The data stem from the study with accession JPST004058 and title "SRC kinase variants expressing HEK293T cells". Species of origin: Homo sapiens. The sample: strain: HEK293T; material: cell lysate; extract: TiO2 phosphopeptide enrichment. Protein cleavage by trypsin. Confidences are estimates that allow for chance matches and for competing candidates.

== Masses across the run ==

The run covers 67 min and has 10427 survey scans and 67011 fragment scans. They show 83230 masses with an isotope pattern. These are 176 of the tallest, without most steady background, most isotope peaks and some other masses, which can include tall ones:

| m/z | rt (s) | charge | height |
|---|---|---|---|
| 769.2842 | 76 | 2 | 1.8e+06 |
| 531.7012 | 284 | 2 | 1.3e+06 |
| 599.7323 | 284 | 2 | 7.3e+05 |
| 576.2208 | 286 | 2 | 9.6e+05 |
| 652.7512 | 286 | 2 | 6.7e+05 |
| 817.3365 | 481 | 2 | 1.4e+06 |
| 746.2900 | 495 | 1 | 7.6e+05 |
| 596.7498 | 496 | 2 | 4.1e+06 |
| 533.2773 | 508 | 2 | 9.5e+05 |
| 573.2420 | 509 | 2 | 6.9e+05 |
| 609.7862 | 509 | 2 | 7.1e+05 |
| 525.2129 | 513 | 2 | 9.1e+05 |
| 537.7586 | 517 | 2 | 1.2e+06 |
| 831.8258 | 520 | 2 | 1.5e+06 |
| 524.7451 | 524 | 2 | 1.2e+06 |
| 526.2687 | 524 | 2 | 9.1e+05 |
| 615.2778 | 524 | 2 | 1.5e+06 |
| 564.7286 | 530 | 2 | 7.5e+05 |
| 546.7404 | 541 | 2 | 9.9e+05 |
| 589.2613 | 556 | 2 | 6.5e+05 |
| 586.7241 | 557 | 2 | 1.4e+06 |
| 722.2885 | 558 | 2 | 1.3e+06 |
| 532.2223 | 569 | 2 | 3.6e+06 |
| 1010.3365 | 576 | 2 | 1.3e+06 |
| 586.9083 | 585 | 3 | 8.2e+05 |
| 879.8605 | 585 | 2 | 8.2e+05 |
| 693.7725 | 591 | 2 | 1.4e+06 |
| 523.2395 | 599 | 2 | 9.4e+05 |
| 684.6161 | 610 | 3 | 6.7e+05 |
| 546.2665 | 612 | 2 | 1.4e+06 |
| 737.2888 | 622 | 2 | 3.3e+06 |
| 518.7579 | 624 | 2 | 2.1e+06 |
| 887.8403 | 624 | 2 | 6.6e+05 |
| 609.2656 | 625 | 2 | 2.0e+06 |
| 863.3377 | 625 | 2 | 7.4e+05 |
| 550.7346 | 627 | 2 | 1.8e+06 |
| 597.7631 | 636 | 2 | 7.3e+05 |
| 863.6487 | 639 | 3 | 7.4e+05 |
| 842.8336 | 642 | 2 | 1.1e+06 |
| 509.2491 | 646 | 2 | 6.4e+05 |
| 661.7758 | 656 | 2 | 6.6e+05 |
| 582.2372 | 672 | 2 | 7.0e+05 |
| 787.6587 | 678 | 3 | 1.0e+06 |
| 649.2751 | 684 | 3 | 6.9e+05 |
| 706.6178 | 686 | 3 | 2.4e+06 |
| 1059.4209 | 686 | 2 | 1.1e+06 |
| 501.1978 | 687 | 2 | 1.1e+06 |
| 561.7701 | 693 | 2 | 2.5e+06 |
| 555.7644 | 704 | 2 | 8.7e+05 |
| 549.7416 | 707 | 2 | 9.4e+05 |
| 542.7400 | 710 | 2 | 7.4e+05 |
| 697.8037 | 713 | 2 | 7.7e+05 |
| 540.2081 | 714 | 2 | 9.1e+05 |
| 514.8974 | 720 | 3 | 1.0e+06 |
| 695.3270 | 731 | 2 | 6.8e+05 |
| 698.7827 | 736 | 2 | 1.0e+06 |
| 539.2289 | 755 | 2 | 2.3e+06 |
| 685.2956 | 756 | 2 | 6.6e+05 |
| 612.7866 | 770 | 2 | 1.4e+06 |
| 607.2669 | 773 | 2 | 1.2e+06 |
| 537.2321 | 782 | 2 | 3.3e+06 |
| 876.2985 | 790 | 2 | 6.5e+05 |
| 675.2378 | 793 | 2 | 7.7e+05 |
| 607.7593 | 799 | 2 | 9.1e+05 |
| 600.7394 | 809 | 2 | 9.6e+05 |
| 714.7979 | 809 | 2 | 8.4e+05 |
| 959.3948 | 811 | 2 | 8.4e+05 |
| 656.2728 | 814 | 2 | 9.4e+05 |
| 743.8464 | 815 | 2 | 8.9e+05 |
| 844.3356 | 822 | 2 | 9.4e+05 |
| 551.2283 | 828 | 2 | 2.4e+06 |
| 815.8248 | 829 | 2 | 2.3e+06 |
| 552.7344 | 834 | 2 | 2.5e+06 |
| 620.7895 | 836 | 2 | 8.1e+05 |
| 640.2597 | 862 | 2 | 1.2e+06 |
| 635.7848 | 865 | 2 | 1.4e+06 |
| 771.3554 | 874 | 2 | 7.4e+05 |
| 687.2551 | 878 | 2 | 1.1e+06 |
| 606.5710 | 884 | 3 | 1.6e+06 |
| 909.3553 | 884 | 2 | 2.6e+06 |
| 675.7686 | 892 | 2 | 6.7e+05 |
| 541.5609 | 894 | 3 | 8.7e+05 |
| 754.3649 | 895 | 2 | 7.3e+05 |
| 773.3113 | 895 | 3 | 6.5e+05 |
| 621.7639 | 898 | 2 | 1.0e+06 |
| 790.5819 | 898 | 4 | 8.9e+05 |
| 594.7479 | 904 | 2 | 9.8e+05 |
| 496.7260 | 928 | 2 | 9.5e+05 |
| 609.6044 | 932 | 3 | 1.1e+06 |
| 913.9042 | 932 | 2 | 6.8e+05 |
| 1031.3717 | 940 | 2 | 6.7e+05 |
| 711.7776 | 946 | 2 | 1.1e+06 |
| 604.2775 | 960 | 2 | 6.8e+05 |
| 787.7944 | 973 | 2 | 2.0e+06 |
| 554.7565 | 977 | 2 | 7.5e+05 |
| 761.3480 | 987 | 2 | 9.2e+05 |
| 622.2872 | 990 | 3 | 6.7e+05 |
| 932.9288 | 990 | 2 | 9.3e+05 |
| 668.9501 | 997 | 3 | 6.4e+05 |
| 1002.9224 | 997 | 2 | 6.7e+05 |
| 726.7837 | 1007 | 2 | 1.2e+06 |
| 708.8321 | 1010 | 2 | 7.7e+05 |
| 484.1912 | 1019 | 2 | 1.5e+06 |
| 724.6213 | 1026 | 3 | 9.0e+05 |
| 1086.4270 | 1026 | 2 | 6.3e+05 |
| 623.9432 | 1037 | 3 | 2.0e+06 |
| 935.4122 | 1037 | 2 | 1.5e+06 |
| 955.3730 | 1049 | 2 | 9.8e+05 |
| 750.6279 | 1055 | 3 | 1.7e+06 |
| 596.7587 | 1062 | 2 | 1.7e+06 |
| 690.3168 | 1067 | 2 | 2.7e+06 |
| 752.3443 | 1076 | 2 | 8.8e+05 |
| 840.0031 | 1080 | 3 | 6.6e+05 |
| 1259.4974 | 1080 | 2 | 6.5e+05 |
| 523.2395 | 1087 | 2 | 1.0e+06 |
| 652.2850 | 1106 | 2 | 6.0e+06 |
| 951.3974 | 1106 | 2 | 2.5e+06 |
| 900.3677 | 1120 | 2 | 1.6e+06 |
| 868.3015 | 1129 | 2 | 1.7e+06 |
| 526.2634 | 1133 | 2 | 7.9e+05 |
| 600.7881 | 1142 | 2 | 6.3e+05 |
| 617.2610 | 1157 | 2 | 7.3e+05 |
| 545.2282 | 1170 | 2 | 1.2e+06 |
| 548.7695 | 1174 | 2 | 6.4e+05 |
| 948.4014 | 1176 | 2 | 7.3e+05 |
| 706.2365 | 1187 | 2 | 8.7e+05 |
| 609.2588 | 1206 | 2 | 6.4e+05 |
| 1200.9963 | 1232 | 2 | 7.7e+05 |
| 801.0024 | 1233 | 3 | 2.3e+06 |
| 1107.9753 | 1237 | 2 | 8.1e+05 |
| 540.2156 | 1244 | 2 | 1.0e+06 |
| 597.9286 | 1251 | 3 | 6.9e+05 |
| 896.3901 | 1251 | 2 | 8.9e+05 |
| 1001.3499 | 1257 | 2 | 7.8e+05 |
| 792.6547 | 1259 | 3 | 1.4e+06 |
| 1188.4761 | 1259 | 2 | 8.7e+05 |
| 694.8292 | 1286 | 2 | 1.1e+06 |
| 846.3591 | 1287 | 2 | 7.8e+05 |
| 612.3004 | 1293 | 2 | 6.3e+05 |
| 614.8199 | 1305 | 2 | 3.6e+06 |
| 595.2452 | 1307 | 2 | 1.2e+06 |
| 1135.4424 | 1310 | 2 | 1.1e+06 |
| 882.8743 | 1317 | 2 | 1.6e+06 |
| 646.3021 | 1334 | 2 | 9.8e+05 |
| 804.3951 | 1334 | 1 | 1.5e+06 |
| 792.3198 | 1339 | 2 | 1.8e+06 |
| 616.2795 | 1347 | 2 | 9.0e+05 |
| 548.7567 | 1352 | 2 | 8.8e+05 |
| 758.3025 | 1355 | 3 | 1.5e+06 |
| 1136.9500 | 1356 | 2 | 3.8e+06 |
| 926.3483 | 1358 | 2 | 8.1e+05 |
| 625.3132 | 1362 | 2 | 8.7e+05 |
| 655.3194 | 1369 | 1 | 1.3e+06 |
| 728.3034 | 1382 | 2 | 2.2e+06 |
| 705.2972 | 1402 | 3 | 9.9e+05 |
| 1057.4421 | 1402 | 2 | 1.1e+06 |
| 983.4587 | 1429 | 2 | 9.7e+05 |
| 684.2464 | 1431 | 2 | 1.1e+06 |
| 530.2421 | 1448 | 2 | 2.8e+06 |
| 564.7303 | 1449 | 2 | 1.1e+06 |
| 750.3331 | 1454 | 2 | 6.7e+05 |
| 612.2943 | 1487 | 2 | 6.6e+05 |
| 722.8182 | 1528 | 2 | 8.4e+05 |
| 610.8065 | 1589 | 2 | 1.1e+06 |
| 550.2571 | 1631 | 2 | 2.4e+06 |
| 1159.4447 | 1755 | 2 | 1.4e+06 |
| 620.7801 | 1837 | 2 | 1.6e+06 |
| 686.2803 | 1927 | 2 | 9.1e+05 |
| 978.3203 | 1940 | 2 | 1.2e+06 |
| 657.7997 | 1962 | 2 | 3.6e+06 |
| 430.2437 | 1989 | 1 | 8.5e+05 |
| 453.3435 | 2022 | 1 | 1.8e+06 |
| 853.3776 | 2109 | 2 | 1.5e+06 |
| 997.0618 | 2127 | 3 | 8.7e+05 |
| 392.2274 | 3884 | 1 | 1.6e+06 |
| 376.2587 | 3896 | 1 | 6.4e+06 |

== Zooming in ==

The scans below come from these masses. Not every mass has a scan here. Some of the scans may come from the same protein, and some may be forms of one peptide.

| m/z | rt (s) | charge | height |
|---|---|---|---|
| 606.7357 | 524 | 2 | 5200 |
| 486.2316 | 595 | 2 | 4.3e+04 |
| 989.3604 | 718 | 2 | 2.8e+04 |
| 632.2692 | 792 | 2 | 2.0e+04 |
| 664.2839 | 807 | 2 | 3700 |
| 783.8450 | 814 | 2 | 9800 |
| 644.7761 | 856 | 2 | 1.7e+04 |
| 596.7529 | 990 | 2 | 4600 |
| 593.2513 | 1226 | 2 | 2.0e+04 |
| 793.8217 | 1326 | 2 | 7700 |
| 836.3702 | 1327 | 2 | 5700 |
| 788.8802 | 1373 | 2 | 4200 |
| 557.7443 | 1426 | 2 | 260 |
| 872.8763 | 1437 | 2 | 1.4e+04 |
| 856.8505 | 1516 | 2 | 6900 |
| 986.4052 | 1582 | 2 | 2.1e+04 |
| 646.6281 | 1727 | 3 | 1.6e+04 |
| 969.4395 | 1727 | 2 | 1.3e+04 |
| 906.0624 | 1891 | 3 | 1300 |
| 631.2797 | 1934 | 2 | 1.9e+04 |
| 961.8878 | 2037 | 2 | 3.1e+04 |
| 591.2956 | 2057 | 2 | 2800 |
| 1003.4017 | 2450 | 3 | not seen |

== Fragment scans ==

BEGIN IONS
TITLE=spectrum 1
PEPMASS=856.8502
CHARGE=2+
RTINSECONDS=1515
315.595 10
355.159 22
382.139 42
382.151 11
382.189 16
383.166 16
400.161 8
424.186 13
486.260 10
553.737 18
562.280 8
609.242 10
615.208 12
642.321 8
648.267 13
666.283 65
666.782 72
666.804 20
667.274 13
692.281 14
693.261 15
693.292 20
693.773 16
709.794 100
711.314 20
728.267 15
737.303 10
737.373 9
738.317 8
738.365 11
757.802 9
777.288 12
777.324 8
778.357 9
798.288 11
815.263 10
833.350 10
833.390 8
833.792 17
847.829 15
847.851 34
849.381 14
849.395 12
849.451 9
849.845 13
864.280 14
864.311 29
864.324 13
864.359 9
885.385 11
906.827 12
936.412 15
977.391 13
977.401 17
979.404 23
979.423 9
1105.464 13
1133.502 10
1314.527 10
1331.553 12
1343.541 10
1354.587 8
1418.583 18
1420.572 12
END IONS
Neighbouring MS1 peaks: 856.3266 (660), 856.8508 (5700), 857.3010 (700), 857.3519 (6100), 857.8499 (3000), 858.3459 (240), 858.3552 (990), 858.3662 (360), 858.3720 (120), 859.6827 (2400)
Top hit: YMSPEQISSQDY(ph)GK
Match confidence: 0.90
Annotated peaks:
| m/z | ion |
|---|---|
| 777.288 | y6 |
| 864.311 | y7 |
| 977.401 | y8 |
| 1105.464 | y9 |
| 1331.553 | y11 |
| 666.283 | y11^2 |
| 1418.583 | y12 |
| 709.794 | y12^2 |
| 382.139 | b3 |
| 849.381 | b7 |
| 936.412 | b8 |
| 609.242 | y10-NH3^2 |
| 1314.527 | y11-NH3 |
| 1133.502 | b10-H2O |
| 847.851 | precursor-H2O^2 |
| 355.159 | PEQ internal |
| 666.782 | y11^2 iso1 |

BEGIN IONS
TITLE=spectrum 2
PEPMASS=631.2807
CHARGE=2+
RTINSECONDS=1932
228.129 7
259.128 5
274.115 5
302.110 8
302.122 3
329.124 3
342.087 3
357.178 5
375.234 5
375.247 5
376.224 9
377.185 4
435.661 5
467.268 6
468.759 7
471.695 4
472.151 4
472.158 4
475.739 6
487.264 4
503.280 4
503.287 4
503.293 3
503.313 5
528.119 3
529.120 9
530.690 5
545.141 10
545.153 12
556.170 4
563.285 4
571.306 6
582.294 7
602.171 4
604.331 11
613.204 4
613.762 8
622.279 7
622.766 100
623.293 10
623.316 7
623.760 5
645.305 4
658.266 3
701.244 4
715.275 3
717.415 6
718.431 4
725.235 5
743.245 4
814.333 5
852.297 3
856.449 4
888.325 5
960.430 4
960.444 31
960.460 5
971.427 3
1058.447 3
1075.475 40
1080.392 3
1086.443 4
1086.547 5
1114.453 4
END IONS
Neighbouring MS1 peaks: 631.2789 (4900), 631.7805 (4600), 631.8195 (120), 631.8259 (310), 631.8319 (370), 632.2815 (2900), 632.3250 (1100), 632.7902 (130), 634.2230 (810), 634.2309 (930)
Top hit: WDY(ph)LTQVEK
Match confidence: 0.99
Annotated peaks:
| m/z | ion |
|---|---|
| 503.280 | y4 |
| 604.331 | y5 |
| 717.415 | y6 |
| 960.444 | y7 |
| 1075.475 | y8 |
| 302.110 | b2 |
| 545.141 | b3 |
| 259.128 | y2-NH3 |
| 1058.447 | y8-NH3 |
| 274.115 | a2 |
| 582.294 | precursor-H3PO4^2 |
| 622.279 | precursor-H2O^2 |
| 622.766 | precursor-NH3^2 |
| 357.178 | QVE internal |
| 472.151 | DY(ph)L internal |

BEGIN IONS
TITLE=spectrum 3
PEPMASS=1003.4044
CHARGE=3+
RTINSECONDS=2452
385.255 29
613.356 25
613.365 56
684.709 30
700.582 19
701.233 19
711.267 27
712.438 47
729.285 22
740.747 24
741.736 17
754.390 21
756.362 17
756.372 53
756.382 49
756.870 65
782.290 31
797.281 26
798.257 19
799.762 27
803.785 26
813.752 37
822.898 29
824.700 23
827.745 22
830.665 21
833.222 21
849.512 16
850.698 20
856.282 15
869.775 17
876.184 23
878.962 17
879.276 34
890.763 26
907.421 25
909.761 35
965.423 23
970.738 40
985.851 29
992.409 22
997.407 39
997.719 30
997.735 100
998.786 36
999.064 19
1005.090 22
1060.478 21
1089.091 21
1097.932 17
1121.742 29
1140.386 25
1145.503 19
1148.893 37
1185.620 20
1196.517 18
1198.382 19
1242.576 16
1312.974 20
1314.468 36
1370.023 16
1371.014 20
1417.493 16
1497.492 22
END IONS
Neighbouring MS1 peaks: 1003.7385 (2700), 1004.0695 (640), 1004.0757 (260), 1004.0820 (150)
Top hit: HSTS(ph)GTDEGEDGDEPDDGSNDVVDLLPR
Match confidence: 0.20
Could also be: HS(ph)TSGTDEGEDGDEPDDGSNDVVDLLPR (prob. 0.20); HSTSGT(ph)DEGEDGDEPDDGSNDVVDLLPR (prob. 0.10); HST(ph)SGTDEGEDGDEPDDGSNDVVDLLPR (prob. 0.10)
Annotated peaks under the best match:
| m/z | ion |
|---|---|
| 385.255 | y3 |
| 613.365 | y5 |
| 712.438 | y6 |
| 756.372 | y14^2 |
| 684.709 | b13^2 |
| 1497.492 | b14 |
| 1148.893 | b22^2 |
| 1140.386 | b22-NH3^2 |
| 970.738 | precursor-H3PO4^3 |
| 997.407 | precursor-H2O^3 |
| 997.719 | precursor-NH3^3 |
| 756.870 | y14^2 iso1 |
| 997.735 | precursor-H2O^3 iso1 |

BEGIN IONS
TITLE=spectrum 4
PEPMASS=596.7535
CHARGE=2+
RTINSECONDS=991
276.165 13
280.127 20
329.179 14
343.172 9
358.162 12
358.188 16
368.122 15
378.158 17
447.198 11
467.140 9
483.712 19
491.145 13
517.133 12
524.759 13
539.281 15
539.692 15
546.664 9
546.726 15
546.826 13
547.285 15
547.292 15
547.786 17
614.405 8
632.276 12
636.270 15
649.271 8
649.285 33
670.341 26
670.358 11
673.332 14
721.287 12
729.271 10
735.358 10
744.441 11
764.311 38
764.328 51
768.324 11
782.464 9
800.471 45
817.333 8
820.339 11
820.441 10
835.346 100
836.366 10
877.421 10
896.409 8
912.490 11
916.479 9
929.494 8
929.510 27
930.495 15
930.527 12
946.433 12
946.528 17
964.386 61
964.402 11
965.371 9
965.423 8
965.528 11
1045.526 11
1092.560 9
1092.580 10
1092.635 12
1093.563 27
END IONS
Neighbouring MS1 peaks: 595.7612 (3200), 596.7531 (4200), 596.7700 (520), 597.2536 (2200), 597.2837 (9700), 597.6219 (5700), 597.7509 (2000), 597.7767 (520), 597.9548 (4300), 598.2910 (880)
Top hit: DLEADEEDTR
Match confidence: 0.99
Annotated peaks:
| m/z | ion |
|---|---|
| 276.165 | y2 |
| 649.285 | y5 |
| 764.311 | y6 |
| 835.346 | y7 |
| 964.386 | y8 |
| 358.162 | b3 |
| 817.333 | y7-H2O |

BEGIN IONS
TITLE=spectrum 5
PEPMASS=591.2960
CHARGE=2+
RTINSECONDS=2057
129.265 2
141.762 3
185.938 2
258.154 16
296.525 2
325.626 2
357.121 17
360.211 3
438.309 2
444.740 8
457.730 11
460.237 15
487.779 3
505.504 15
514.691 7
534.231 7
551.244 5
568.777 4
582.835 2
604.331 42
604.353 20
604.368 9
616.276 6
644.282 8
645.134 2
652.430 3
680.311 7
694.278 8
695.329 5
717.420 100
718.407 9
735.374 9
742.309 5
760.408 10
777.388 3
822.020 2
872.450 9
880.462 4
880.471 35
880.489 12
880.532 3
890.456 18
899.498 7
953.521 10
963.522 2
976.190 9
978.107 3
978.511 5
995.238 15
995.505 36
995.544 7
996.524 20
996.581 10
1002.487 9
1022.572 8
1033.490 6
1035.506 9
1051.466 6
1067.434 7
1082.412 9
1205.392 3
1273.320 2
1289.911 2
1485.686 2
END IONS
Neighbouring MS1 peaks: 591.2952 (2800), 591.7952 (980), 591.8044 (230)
Compared with scan 2, this peptide measures about 79.97 Da lighter. Recurring here: scan 2's y5 and y6. Moved by the same mass: scan 2's y7 to 880.471, y8 to 995.505.
Top hit: WDYLTQVEK
Match confidence: 0.90
Annotated peaks:
| m/z | ion |
|---|---|
| 604.331 | y5 |
| 717.420 | y6 |
| 880.471 | y7 |
| 995.505 | y8 |

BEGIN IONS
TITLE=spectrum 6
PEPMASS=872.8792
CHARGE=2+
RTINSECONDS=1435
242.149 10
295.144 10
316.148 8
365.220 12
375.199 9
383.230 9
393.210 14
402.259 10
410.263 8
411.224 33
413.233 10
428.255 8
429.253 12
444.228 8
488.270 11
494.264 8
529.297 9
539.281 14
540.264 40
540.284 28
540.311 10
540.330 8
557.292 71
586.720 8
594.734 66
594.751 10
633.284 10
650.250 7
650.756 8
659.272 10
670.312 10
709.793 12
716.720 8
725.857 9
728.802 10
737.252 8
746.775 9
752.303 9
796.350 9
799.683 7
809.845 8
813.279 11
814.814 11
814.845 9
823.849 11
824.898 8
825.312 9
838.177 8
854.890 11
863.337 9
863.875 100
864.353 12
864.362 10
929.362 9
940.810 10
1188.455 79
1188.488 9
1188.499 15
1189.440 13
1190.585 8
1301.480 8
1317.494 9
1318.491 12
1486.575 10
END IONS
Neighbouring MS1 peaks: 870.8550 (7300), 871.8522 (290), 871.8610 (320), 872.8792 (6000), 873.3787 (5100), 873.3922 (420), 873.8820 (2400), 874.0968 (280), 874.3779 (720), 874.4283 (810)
Top hit: QLSVEPY(ph)SQEEAER
Match confidence: 0.85
Annotated peaks:
| m/z | ion |
|---|---|
| 375.199 | y3 |
| 633.284 | y5 |
| 1188.455 | y9 |
| 594.734 | y9^2 |
| 1317.494 | y10 |
| 752.303 | y12^2 |
| 242.149 | b2 |
| 428.255 | b4 |
| 557.292 | b5 |
| 650.250 | y10-H2O^2 |
| 1486.575 | y12-NH3 |
| 411.224 | b4-NH3 |
| 539.281 | b5-H2O |
| 540.264 | b5-NH3 |
| 529.297 | a5 |
| 863.875 | precursor-H2O^2 |
| 864.362 | precursor-NH3^2 |
| 316.148 | SVE internal |
| 650.756 | y10-H2O^2 iso1 |
| 1318.491 | y10 iso1 |

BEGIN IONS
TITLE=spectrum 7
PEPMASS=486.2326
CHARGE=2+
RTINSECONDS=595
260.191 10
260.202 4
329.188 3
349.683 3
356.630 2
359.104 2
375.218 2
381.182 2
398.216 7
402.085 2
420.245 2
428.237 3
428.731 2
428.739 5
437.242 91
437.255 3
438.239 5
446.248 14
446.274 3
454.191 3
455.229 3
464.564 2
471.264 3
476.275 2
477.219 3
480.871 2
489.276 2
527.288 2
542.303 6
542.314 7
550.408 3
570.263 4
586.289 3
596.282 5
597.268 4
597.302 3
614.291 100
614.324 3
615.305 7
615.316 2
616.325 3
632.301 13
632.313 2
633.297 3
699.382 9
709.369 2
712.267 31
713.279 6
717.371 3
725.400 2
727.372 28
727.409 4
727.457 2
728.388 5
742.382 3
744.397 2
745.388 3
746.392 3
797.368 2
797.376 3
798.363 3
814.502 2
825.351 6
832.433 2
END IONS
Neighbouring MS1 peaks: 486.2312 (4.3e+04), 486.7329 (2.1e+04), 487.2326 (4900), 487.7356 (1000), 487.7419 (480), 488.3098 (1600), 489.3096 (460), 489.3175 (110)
Top hit: RTAS(ph)TDLK
Match confidence: 0.90
Annotated peaks:
| m/z | ion |
|---|---|
| 260.202 | y2 |
| 375.218 | y3 |
| 476.275 | y4 |
| 329.188 | b3 |
| 712.267 | b6 |
| 356.630 | b6^2 |
| 825.351 | b7 |
| 616.325 | y6-H3PO4 |
| 717.371 | y7-H3PO4 |
| 398.216 | b4-H3PO4 |
| 614.291 | b6-H3PO4 |
| 727.372 | b7-H3PO4 |
| 437.242 | precursor-H3PO4^2 |
| 477.219 | precursor-H2O^2 |

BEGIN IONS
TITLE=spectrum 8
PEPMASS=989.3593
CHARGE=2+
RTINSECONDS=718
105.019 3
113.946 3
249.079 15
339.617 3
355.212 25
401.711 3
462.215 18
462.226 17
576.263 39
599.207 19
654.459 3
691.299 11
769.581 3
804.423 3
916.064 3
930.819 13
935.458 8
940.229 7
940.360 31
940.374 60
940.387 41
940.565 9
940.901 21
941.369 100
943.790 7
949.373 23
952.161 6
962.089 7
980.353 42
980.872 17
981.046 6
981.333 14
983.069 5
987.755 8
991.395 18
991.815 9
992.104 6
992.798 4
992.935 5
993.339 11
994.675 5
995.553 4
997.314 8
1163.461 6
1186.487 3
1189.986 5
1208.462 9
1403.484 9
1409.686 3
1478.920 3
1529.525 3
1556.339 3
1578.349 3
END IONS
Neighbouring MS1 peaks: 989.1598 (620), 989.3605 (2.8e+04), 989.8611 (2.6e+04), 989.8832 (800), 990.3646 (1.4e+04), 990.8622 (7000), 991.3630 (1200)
Top hit: (pyro)-QNGSNDS(ph)DRYSDNEEGK
Match confidence: 0.35
Could also be: (pyro)-QNGSNDSDRYS(ph)DNEEGK (prob. 0.35); (pyro)-QNGSNDSDRY(ph)SDNEEGK (prob. 0.20)
Annotated peaks under the best match:
| m/z | ion |
|---|---|
| 462.215 | y4 |
| 576.263 | y5 |
| 691.299 | y6 |
| 941.369 | y8 |
| 599.207 | b6 |
| 940.374 | precursor-H3PO4^2 |
| 980.353 | precursor-H2O^2 |

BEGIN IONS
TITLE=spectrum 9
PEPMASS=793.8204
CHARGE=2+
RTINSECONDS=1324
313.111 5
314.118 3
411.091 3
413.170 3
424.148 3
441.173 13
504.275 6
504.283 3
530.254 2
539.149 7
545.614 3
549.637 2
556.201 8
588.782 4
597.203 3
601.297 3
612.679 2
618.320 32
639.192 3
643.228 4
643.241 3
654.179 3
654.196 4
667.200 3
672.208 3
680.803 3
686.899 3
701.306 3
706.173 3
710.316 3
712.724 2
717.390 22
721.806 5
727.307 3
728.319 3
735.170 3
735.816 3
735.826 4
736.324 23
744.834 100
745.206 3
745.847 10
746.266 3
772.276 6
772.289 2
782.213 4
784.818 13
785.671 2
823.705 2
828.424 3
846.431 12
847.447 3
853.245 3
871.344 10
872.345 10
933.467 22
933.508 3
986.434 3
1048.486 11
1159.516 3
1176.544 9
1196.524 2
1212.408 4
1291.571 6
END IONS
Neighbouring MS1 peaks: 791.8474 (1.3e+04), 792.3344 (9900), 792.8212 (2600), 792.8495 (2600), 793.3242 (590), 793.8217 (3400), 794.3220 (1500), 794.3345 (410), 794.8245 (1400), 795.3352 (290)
Top hit: S(ph)QDQDSEVNELSR
Match confidence: 0.99
Annotated peaks:
| m/z | ion |
|---|---|
| 504.275 | y4 |
| 618.320 | y5 |
| 717.390 | y6 |
| 846.431 | y7 |
| 933.467 | y8 |
| 1048.486 | y9 |
| 1176.544 | y10 |
| 588.782 | y10^2 |
| 1291.571 | y11 |
| 710.316 | y12^2 |
| 411.091 | b3 |
| 539.149 | b4 |
| 654.179 | b5 |
| 1212.408 | b10 |
| 601.297 | y5-NH3 |
| 828.424 | y7-H2O |
| 1159.516 | y10-NH3 |
| 701.306 | y12-H2O^2 |
| 313.111 | b3-H3PO4 |
| 441.173 | b4-H3PO4 |
| 556.201 | b5-H3PO4 |
| 643.228 | b6-H3PO4 |
| 772.276 | b7-H3PO4 |
| 871.344 | b8-H3PO4 |
| 744.834 | precursor-H3PO4^2 |
| 784.818 | precursor-H2O^2 |
| 872.345 | b8-H3PO4 iso1 |

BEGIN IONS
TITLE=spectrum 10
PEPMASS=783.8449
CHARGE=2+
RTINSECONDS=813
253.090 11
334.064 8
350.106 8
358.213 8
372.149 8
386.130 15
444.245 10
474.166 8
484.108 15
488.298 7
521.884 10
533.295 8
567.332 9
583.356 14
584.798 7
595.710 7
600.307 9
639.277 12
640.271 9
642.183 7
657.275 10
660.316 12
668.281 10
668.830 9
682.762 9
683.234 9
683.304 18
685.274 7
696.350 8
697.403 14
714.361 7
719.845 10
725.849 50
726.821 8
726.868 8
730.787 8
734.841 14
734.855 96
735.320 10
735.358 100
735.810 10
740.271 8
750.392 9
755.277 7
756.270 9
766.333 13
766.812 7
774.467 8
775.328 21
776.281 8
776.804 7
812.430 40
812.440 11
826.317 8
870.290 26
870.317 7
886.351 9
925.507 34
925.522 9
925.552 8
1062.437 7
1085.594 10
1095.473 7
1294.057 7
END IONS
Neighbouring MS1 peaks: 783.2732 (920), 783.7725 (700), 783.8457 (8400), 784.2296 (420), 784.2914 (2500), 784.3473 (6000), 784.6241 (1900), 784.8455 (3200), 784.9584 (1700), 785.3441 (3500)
Top hit: NSS(ph)DSAIDNPKPNK
Match confidence: 0.60
Could also be: NSSDS(ph)AIDNPKPNK (prob. 0.30); NS(ph)SDSAIDNPKPNK (prob. 0.10)
Annotated peaks under the best match:
| m/z | ion |
|---|---|
| 358.213 | y3 |
| 583.356 | y5 |
| 697.403 | y6 |
| 812.430 | y7 |
| 925.507 | y8 |
| 683.304 | y12^2 |
| 726.821 | y13^2 |
| 484.108 | b4 |
| 642.183 | b6 |
| 870.290 | b8 |
| 533.295 | y10-H2O^2 |
| 386.130 | b4-H3PO4 |
| 657.275 | b7-H3PO4 |
| 886.351 | b9-H3PO4 |
| 734.855 | precursor-H3PO4^2 |
| 775.328 | precursor-NH3^2 |
| 735.358 | precursor-H3PO4^2 iso1 |

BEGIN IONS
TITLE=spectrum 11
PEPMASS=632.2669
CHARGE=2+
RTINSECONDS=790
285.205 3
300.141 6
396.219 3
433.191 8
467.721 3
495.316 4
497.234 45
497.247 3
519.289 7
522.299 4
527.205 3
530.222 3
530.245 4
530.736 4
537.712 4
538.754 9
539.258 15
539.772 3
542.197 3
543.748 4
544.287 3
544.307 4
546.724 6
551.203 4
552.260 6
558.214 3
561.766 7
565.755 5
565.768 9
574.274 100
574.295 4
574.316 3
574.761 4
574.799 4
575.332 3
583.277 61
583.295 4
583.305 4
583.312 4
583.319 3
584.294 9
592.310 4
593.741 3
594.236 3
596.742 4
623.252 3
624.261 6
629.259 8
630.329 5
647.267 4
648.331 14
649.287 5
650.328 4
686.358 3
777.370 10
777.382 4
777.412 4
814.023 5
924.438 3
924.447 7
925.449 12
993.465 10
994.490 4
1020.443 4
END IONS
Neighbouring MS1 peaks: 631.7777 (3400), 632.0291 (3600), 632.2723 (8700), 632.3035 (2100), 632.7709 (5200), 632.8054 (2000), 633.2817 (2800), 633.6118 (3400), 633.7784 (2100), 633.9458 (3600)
Top hit: ATS(ph)FEESERK
Match confidence: 0.95
Annotated peaks:
| m/z | ion |
|---|---|
| 519.289 | y4 |
| 648.331 | y5 |
| 777.370 | y6 |
| 924.438 | y7 |
| 596.742 | y9^2 |
| 285.205 | y2-H2O |
| 630.329 | y5-H2O |
| 993.465 | y8-H3PO4 |
| 497.234 | y8-H3PO4^2 |
| 537.712 | y8-NH3^2 |
| 647.267 | b6-H3PO4 |
| 583.277 | precursor-H3PO4^2 |
| 623.252 | precursor-H2O^2 |

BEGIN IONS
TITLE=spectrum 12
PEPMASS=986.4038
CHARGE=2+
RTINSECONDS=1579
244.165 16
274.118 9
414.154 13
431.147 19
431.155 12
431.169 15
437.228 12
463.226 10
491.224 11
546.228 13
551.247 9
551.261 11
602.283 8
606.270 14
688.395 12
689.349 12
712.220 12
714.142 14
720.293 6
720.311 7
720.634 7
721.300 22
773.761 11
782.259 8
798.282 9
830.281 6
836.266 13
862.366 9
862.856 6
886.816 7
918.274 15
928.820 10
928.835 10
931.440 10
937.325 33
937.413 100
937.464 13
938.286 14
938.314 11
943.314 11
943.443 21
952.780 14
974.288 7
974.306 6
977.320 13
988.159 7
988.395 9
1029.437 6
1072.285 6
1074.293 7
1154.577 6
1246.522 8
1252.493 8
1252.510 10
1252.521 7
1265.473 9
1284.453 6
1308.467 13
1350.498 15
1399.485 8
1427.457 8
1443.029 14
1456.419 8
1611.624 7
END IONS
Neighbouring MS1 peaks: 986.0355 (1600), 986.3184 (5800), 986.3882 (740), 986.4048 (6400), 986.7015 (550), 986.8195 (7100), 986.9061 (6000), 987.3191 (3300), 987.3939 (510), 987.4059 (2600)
Top hit: (pyro)-QHLENDPGS(ph)NEDTDIPK
Match confidence: 0.90
Annotated peaks:
| m/z | ion |
|---|---|
| 244.165 | y2 |
| 931.440 | y8 |
| 1252.510 | y11 |
| 862.366 | y15^2 |
| 491.224 | b4 |
| 720.293 | b6 |
| 1284.453 | b11 |
| 1399.485 | b12 |
| 1350.498 | y12-NH3 |
| 463.226 | a4 |
| 937.413 | precursor-H3PO4^2 |

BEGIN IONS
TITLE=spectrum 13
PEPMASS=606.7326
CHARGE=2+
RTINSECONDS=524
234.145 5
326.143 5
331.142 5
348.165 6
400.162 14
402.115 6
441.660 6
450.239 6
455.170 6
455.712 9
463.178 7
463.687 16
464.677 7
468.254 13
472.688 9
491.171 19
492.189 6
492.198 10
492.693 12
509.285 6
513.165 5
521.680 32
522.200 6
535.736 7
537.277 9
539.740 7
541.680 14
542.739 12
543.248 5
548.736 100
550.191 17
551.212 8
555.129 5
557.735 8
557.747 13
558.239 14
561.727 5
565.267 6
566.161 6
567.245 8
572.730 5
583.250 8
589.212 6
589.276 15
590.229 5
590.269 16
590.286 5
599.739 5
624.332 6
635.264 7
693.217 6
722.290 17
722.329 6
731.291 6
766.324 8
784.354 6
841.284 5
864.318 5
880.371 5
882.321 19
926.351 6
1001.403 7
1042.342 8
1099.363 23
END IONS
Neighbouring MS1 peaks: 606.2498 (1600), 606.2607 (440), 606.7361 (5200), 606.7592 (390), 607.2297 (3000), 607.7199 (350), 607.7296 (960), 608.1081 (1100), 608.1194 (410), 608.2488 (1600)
Top hit: LGC(cam)C(cam)SS(ph)PHSK
Match confidence: 0.98
Annotated peaks:
| m/z | ion |
|---|---|
| 234.145 | y2 |
| 468.254 | y4 |
| 635.264 | y5 |
| 722.290 | y6 |
| 882.321 | y7 |
| 441.660 | y7^2 |
| 1042.342 | y8 |
| 521.680 | y8^2 |
| 1099.363 | y9 |
| 550.191 | y9^2 |
| 331.142 | b3 |
| 491.171 | b4 |
| 450.239 | y4-H2O |
| 537.277 | y5-H3PO4 |
| 784.354 | y7-H3PO4 |
| 864.318 | y7-H2O |
| 472.688 | y8-H3PO4^2 |
| 513.165 | y8-NH3^2 |
| 1001.403 | y9-H3PO4 |
| 541.680 | y9-NH3^2 |
| 463.178 | a4 |
| 557.747 | precursor-H3PO4^2 |
| 402.115 | S(ph)PH internal |

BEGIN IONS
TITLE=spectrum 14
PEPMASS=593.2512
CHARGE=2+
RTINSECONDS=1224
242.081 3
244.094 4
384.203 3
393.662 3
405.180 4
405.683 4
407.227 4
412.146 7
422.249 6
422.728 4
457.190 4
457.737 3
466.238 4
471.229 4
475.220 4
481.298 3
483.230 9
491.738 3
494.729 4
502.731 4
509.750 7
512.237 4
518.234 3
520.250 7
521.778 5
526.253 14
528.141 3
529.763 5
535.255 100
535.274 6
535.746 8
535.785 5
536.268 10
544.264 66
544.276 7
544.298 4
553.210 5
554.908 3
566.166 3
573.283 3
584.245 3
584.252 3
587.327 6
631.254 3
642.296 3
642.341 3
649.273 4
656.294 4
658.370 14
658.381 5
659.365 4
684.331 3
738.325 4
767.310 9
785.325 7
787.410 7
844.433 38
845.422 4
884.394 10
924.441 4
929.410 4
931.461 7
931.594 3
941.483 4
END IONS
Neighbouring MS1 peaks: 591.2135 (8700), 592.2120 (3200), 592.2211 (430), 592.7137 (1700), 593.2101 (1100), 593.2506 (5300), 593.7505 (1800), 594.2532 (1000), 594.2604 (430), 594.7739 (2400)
Top hit: unidentified

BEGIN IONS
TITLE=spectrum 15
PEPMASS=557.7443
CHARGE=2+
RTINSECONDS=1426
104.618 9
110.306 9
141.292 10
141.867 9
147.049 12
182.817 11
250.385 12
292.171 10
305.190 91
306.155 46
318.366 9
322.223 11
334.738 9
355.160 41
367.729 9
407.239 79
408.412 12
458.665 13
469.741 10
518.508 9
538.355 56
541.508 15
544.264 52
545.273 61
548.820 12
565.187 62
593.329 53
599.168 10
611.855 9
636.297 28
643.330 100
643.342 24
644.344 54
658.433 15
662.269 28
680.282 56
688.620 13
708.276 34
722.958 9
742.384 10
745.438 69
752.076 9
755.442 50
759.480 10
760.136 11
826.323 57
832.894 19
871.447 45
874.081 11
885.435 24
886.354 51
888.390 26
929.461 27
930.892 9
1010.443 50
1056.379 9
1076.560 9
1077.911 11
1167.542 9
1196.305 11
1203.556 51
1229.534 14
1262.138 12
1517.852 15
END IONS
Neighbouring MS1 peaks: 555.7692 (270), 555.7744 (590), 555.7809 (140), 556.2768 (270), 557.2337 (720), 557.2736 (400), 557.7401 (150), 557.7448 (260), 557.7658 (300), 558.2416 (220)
Top hit: DLY(ph)VHTMR
Match confidence: 0.99
Annotated peaks:
| m/z | ion |
|---|---|
| 306.155 | y2 |
| 544.264 | y4 |
| 643.330 | y5 |
| 886.354 | y6 |
| 708.276 | b5 |

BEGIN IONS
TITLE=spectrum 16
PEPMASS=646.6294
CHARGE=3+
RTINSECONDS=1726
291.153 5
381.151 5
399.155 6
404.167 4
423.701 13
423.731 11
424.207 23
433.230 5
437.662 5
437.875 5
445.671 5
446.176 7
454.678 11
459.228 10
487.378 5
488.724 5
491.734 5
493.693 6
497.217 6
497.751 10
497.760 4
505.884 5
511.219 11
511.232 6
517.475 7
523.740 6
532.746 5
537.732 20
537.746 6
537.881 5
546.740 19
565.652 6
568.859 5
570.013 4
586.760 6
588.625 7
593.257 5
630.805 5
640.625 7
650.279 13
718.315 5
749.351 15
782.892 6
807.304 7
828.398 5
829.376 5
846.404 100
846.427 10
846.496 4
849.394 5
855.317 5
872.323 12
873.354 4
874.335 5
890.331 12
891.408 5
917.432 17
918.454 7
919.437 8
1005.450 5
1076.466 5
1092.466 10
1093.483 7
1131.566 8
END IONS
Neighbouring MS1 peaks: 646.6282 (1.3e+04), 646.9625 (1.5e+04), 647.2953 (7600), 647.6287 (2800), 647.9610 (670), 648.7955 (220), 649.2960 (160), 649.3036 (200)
Top hit: EERS(ph)PQTLAPVGEDAMK
Match confidence: 0.90
Annotated peaks:
| m/z | ion |
|---|---|
| 593.257 | y5 |
| 650.279 | y6 |
| 749.351 | y7 |
| 846.404 | y8 |
| 423.701 | y8^2 |
| 917.432 | y9 |
| 459.228 | y9^2 |
| 1131.566 | y11 |
| 807.304 | b6 |
| 454.678 | b7^2 |
| 511.219 | b8^2 |
| 1092.466 | b9 |
| 546.740 | b9^2 |
| 828.398 | y8-H2O |
| 829.376 | y8-NH3 |
| 890.331 | b7-H2O |
| 445.671 | b7-H2O^2 |
| 497.751 | b9-H3PO4^2 |
| 537.732 | b9-H2O^2 |
| 586.760 | b10-NH3^2 |
| 640.625 | precursor-H2O^3 |

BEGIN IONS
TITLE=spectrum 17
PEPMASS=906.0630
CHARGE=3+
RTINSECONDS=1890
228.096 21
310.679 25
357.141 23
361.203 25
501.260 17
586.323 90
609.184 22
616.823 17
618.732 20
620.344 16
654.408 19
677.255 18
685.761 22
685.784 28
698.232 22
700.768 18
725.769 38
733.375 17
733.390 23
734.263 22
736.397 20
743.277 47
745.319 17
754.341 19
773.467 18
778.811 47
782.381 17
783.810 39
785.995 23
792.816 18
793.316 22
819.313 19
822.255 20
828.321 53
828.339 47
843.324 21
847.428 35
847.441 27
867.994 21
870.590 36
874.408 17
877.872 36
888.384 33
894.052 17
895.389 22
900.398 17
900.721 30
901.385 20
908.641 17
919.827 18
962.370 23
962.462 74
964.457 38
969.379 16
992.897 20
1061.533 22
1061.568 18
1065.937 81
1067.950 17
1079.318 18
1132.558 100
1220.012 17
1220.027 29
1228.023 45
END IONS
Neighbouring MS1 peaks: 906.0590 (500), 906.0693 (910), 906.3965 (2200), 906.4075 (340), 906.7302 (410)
Top hit: S(ph)SAEDRSPENTGSSVAVDNFPQVDK
Match confidence: 0.60
Could also be: SSAEDRS(ph)PENTGSSVAVDNFPQVDK (prob. 0.20); SS(ph)AEDRSPENTGSSVAVDNFPQVDK (prob. 0.15)
Annotated peaks under the best match:
| m/z | ion |
|---|---|
| 361.203 | y3 |
| 586.323 | y5 |
| 733.390 | y6 |
| 847.428 | y7 |
| 962.462 | y8 |
| 1061.533 | y9 |
| 1132.558 | y10 |
| 782.381 | y15^2 |
| 743.277 | b14^2 |
| 792.816 | b15^2 |
| 828.339 | b16^2 |
| 877.872 | b17^2 |
| 1065.937 | b20^2 |
| 1228.023 | b23^2 |
| 228.096 | b3-H3PO4 |
| 357.141 | b4-H3PO4 |
| 618.732 | b11-H2O^2 |
| 734.263 | b14-H2O^2 |
| 783.810 | b15-H2O^2 |
| 819.313 | b16-H2O^2 |
| 900.398 | precursor-NH3^3 |
| 793.316 | b15^2 iso1 |

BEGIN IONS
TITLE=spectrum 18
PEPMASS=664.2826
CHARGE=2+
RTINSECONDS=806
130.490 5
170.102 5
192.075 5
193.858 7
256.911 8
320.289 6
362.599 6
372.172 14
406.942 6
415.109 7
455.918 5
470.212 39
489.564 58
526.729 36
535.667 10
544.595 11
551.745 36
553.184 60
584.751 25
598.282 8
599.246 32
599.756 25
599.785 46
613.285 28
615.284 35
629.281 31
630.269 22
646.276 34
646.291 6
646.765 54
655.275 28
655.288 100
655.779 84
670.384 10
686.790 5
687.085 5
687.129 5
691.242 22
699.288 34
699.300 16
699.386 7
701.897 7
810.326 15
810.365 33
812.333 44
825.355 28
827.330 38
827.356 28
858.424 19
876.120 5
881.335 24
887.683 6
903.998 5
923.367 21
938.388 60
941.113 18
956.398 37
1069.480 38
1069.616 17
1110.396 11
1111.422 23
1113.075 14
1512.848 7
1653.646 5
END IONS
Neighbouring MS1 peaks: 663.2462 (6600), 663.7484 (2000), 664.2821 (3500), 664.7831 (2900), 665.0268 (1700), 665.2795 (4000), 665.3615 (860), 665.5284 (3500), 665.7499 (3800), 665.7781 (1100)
Top hit: EELEQTY(ph)HAK
Match confidence: 0.99
Annotated peaks:
| m/z | ion |
|---|---|
| 699.288 | y5 |
| 827.356 | y6 |
| 956.398 | y7 |
| 1069.480 | y8 |
| 599.756 | y9^2 |
| 372.172 | b3 |
| 629.281 | b5 |
| 1110.396 | b8 |
| 810.326 | y6-NH3 |
| 938.388 | y7-H2O |
| 526.729 | y8-NH3^2 |
| 615.284 | precursor-H3PO4^2 |
| 655.275 | precursor-H2O^2 |
| 655.779 | precursor-NH3^2 |
| 553.184 | TY(ph)HA internal |

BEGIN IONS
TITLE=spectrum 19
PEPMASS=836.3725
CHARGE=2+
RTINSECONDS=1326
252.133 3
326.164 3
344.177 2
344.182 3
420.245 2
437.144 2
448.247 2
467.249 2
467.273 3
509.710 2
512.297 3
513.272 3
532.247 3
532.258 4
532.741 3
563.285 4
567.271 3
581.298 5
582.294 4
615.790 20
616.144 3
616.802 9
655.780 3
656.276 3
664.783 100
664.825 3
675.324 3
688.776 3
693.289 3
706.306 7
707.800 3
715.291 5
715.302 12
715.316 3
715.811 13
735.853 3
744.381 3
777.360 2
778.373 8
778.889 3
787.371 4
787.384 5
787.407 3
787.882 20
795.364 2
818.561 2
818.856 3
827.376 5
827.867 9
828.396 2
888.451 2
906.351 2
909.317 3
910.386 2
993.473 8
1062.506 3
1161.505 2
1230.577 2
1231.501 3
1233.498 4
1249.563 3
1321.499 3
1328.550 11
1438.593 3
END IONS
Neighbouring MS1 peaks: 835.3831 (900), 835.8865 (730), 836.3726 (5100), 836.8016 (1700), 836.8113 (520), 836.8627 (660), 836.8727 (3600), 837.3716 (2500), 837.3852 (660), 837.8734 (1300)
Top hit: ELTPAS(ph)PTC(cam)TNSVSK
Match confidence: 0.99
Annotated peaks:
| m/z | ion |
|---|---|
| 420.245 | y4 |
| 795.364 | y7 |
| 993.473 | y9 |
| 1231.501 | y11 |
| 1328.550 | y12 |
| 664.783 | y12^2 |
| 715.302 | y13^2 |
| 344.182 | b3 |
| 1438.593 | b13 |
| 777.360 | y7-H2O |
| 1062.506 | y10-H3PO4 |
| 567.271 | y11-H3PO4^2 |
| 1230.577 | y12-H3PO4 |
| 615.790 | y12-H3PO4^2 |
| 655.780 | y12-H2O^2 |
| 656.276 | y12-NH3^2 |
| 706.306 | y13-H2O^2 |
| 581.298 | b6-H3PO4 |
| 1321.499 | b12-H2O |
| 787.384 | precursor-H3PO4^2 |
| 827.376 | precursor-H2O^2 |
| 827.867 | precursor-NH3^2 |
| 437.144 | TPAS(ph) internal |

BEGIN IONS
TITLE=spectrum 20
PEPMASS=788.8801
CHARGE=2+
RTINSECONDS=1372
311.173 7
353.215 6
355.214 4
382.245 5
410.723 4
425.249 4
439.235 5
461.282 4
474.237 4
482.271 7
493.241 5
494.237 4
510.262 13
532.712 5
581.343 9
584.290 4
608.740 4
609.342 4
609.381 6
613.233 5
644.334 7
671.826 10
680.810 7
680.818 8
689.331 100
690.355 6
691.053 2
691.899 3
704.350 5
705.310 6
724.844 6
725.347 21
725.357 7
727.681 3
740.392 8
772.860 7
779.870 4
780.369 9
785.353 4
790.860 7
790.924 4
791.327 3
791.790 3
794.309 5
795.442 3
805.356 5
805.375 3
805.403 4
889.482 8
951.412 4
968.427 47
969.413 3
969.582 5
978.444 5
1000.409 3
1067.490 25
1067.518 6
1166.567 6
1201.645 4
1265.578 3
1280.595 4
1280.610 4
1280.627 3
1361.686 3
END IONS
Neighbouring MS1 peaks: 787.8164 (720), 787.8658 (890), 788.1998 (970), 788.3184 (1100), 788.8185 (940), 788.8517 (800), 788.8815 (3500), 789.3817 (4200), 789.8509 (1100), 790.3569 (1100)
Top hit: GAAPNVVYTY(ph)TGKR
Match confidence: 0.85
Could also be: GAAPNVVY(ph)TYTGKR (prob. 0.10)
Annotated peaks under the best match:
| m/z | ion |
|---|---|
| 461.282 | y4 |
| 805.356 | y6 |
| 968.427 | y7 |
| 1067.490 | y8 |
| 1166.567 | y9 |
| 1280.610 | y10 |
| 689.331 | y11^2 |
| 724.844 | y12^2 |
| 510.262 | b6 |
| 609.342 | b7 |
| 951.412 | y7-NH3 |
| 680.818 | y11-NH3^2 |
| 493.241 | b6-NH3 |
| 482.271 | a6 |
| 581.343 | a7 |
| 779.870 | precursor-H2O^2 |
| 780.369 | precursor-NH3^2 |
| 311.173 | PNV internal |

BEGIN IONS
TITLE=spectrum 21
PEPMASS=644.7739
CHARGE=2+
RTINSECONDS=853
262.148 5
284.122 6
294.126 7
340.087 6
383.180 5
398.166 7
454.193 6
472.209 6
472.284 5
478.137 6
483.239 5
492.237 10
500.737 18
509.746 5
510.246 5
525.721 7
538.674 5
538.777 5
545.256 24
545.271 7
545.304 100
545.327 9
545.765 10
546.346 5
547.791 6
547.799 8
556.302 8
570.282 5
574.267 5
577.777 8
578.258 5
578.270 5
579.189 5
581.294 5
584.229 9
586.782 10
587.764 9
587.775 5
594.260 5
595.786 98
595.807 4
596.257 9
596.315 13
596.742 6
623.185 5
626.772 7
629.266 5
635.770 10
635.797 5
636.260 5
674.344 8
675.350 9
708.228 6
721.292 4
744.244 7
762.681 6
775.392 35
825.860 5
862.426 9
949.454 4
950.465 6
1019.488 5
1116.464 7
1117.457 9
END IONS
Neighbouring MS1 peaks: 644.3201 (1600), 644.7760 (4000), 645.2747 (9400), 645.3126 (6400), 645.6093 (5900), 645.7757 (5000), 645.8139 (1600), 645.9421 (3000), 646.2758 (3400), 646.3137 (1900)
Top hit: TAS(ph)SSTEPSVSR
Match confidence: 0.90
Could also be: TASS(ph)STEPSVSR (prob. 0.05)
Annotated peaks under the best match:
| m/z | ion |
|---|---|
| 262.148 | y2 |
| 545.304 | y5 |
| 674.344 | y6 |
| 775.392 | y7 |
| 862.426 | y8 |
| 949.454 | y9 |
| 1116.464 | y10 |
| 594.260 | y11^2 |
| 340.087 | b3 |
| 744.244 | b7 |
| 509.746 | y10-H3PO4^2 |
| 545.256 | y11-H3PO4^2 |
| 595.786 | precursor-H3PO4^2 |
| 635.770 | precursor-H2O^2 |
| 636.260 | precursor-NH3^2 |
| 510.246 | y10-H3PO4^2 iso1 |

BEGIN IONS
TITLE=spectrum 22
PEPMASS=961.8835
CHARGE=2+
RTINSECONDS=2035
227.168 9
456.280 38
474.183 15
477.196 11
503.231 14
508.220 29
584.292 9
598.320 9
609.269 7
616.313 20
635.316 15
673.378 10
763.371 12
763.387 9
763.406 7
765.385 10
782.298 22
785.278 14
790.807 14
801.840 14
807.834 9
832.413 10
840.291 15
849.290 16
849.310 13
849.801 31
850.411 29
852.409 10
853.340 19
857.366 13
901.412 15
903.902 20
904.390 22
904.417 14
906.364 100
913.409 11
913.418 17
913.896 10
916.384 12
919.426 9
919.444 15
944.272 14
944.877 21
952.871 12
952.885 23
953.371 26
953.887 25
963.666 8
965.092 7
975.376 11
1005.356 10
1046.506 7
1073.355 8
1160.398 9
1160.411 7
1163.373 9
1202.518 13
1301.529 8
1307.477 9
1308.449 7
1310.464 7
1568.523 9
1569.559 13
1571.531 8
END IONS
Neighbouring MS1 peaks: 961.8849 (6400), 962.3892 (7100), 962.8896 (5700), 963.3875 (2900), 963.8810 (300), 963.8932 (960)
Top hit: LLQTC(cam)FSS(ph)PADDSMDR
Match confidence: 0.90
Annotated peaks:
| m/z | ion |
|---|---|
| 508.220 | y4 |
| 906.364 | y8 |
| 1073.355 | y9 |
| 1160.398 | y10 |
| 1307.477 | y11 |
| 1568.523 | y13 |
| 456.280 | b4 |
| 616.313 | b5 |
| 763.387 | b6 |
| 850.411 | b7 |
| 975.376 | y9-H3PO4 |
| 840.291 | y14-NH3^2 |
| 832.413 | b7-H2O |
| 919.426 | b8-H3PO4 |
| 952.885 | precursor-H2O^2 |
| 953.371 | precursor-NH3^2 |
| 503.231 | LQTC(cam) internal |

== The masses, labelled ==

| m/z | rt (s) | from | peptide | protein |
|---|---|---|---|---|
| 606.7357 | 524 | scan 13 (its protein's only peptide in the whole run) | LGC(cam)C(cam)SS(ph)PHSK | N4BP1 (rests on one peptide) |
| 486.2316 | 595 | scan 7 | RTAS(ph)TDLK | RAB11FIP1 |
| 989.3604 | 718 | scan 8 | (pyro)-QNGSNDS(ph)DRYSDNEEGK (site uncertain) | TMPO |
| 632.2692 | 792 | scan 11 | ATS(ph)FEESERK | ARHGAP29 |
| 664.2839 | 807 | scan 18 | EELEQTY(ph)HAK | LMNB1 |
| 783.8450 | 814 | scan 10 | NSS(ph)DSAIDNPKPNK (site uncertain) | ATRX |
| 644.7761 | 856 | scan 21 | TAS(ph)SSTEPSVSR (site uncertain) | OSBPL6 |
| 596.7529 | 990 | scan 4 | DLEADEEDTR | EIF2S2 |
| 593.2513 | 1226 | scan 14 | unassigned | - |
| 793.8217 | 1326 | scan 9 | S(ph)QDQDSEVNELSR | ZC3H18 |
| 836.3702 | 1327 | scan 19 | ELTPAS(ph)PTC(cam)TNSVSK | ERCC5 |
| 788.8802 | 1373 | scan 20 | GAAPNVVYTY(ph)TGKR (site uncertain) | CPSF6 |
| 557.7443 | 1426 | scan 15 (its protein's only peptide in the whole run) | DLY(ph)VHTMR | INTS8 (rests on one peptide) |
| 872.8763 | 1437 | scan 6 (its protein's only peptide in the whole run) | QLSVEPY(ph)SQEEAER | ZNF593 (rests on one peptide) |
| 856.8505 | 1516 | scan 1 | YMSPEQISSQDY(ph)GK | EIF2AK2 |
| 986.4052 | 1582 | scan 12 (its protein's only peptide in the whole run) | (pyro)-QHLENDPGS(ph)NEDTDIPK | TXNL1 (rests on one peptide) |
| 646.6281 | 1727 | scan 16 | EERS(ph)PQTLAPVGEDAMK | SYMPK |
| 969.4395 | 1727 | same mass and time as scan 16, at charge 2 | EERS(ph)PQTLAPVGEDAMK | SYMPK |
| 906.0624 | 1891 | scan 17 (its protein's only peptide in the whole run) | S(ph)SAEDRSPENTGSSVAVDNFPQVDK (site uncertain) | CCDC186 (rests on one peptide) |
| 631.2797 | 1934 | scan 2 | WDY(ph)LTQVEK | CACYBP |
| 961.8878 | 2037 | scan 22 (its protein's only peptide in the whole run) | LLQTC(cam)FSS(ph)PADDSMDR | HSPBP1 (rests on one peptide) |
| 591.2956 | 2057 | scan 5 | WDYLTQVEK | CACYBP |
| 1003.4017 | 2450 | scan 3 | HSTS(ph)GTDEGEDGDEPDDGSNDVVDLLPR (only a guess) | CKAP5, if the peptide is right |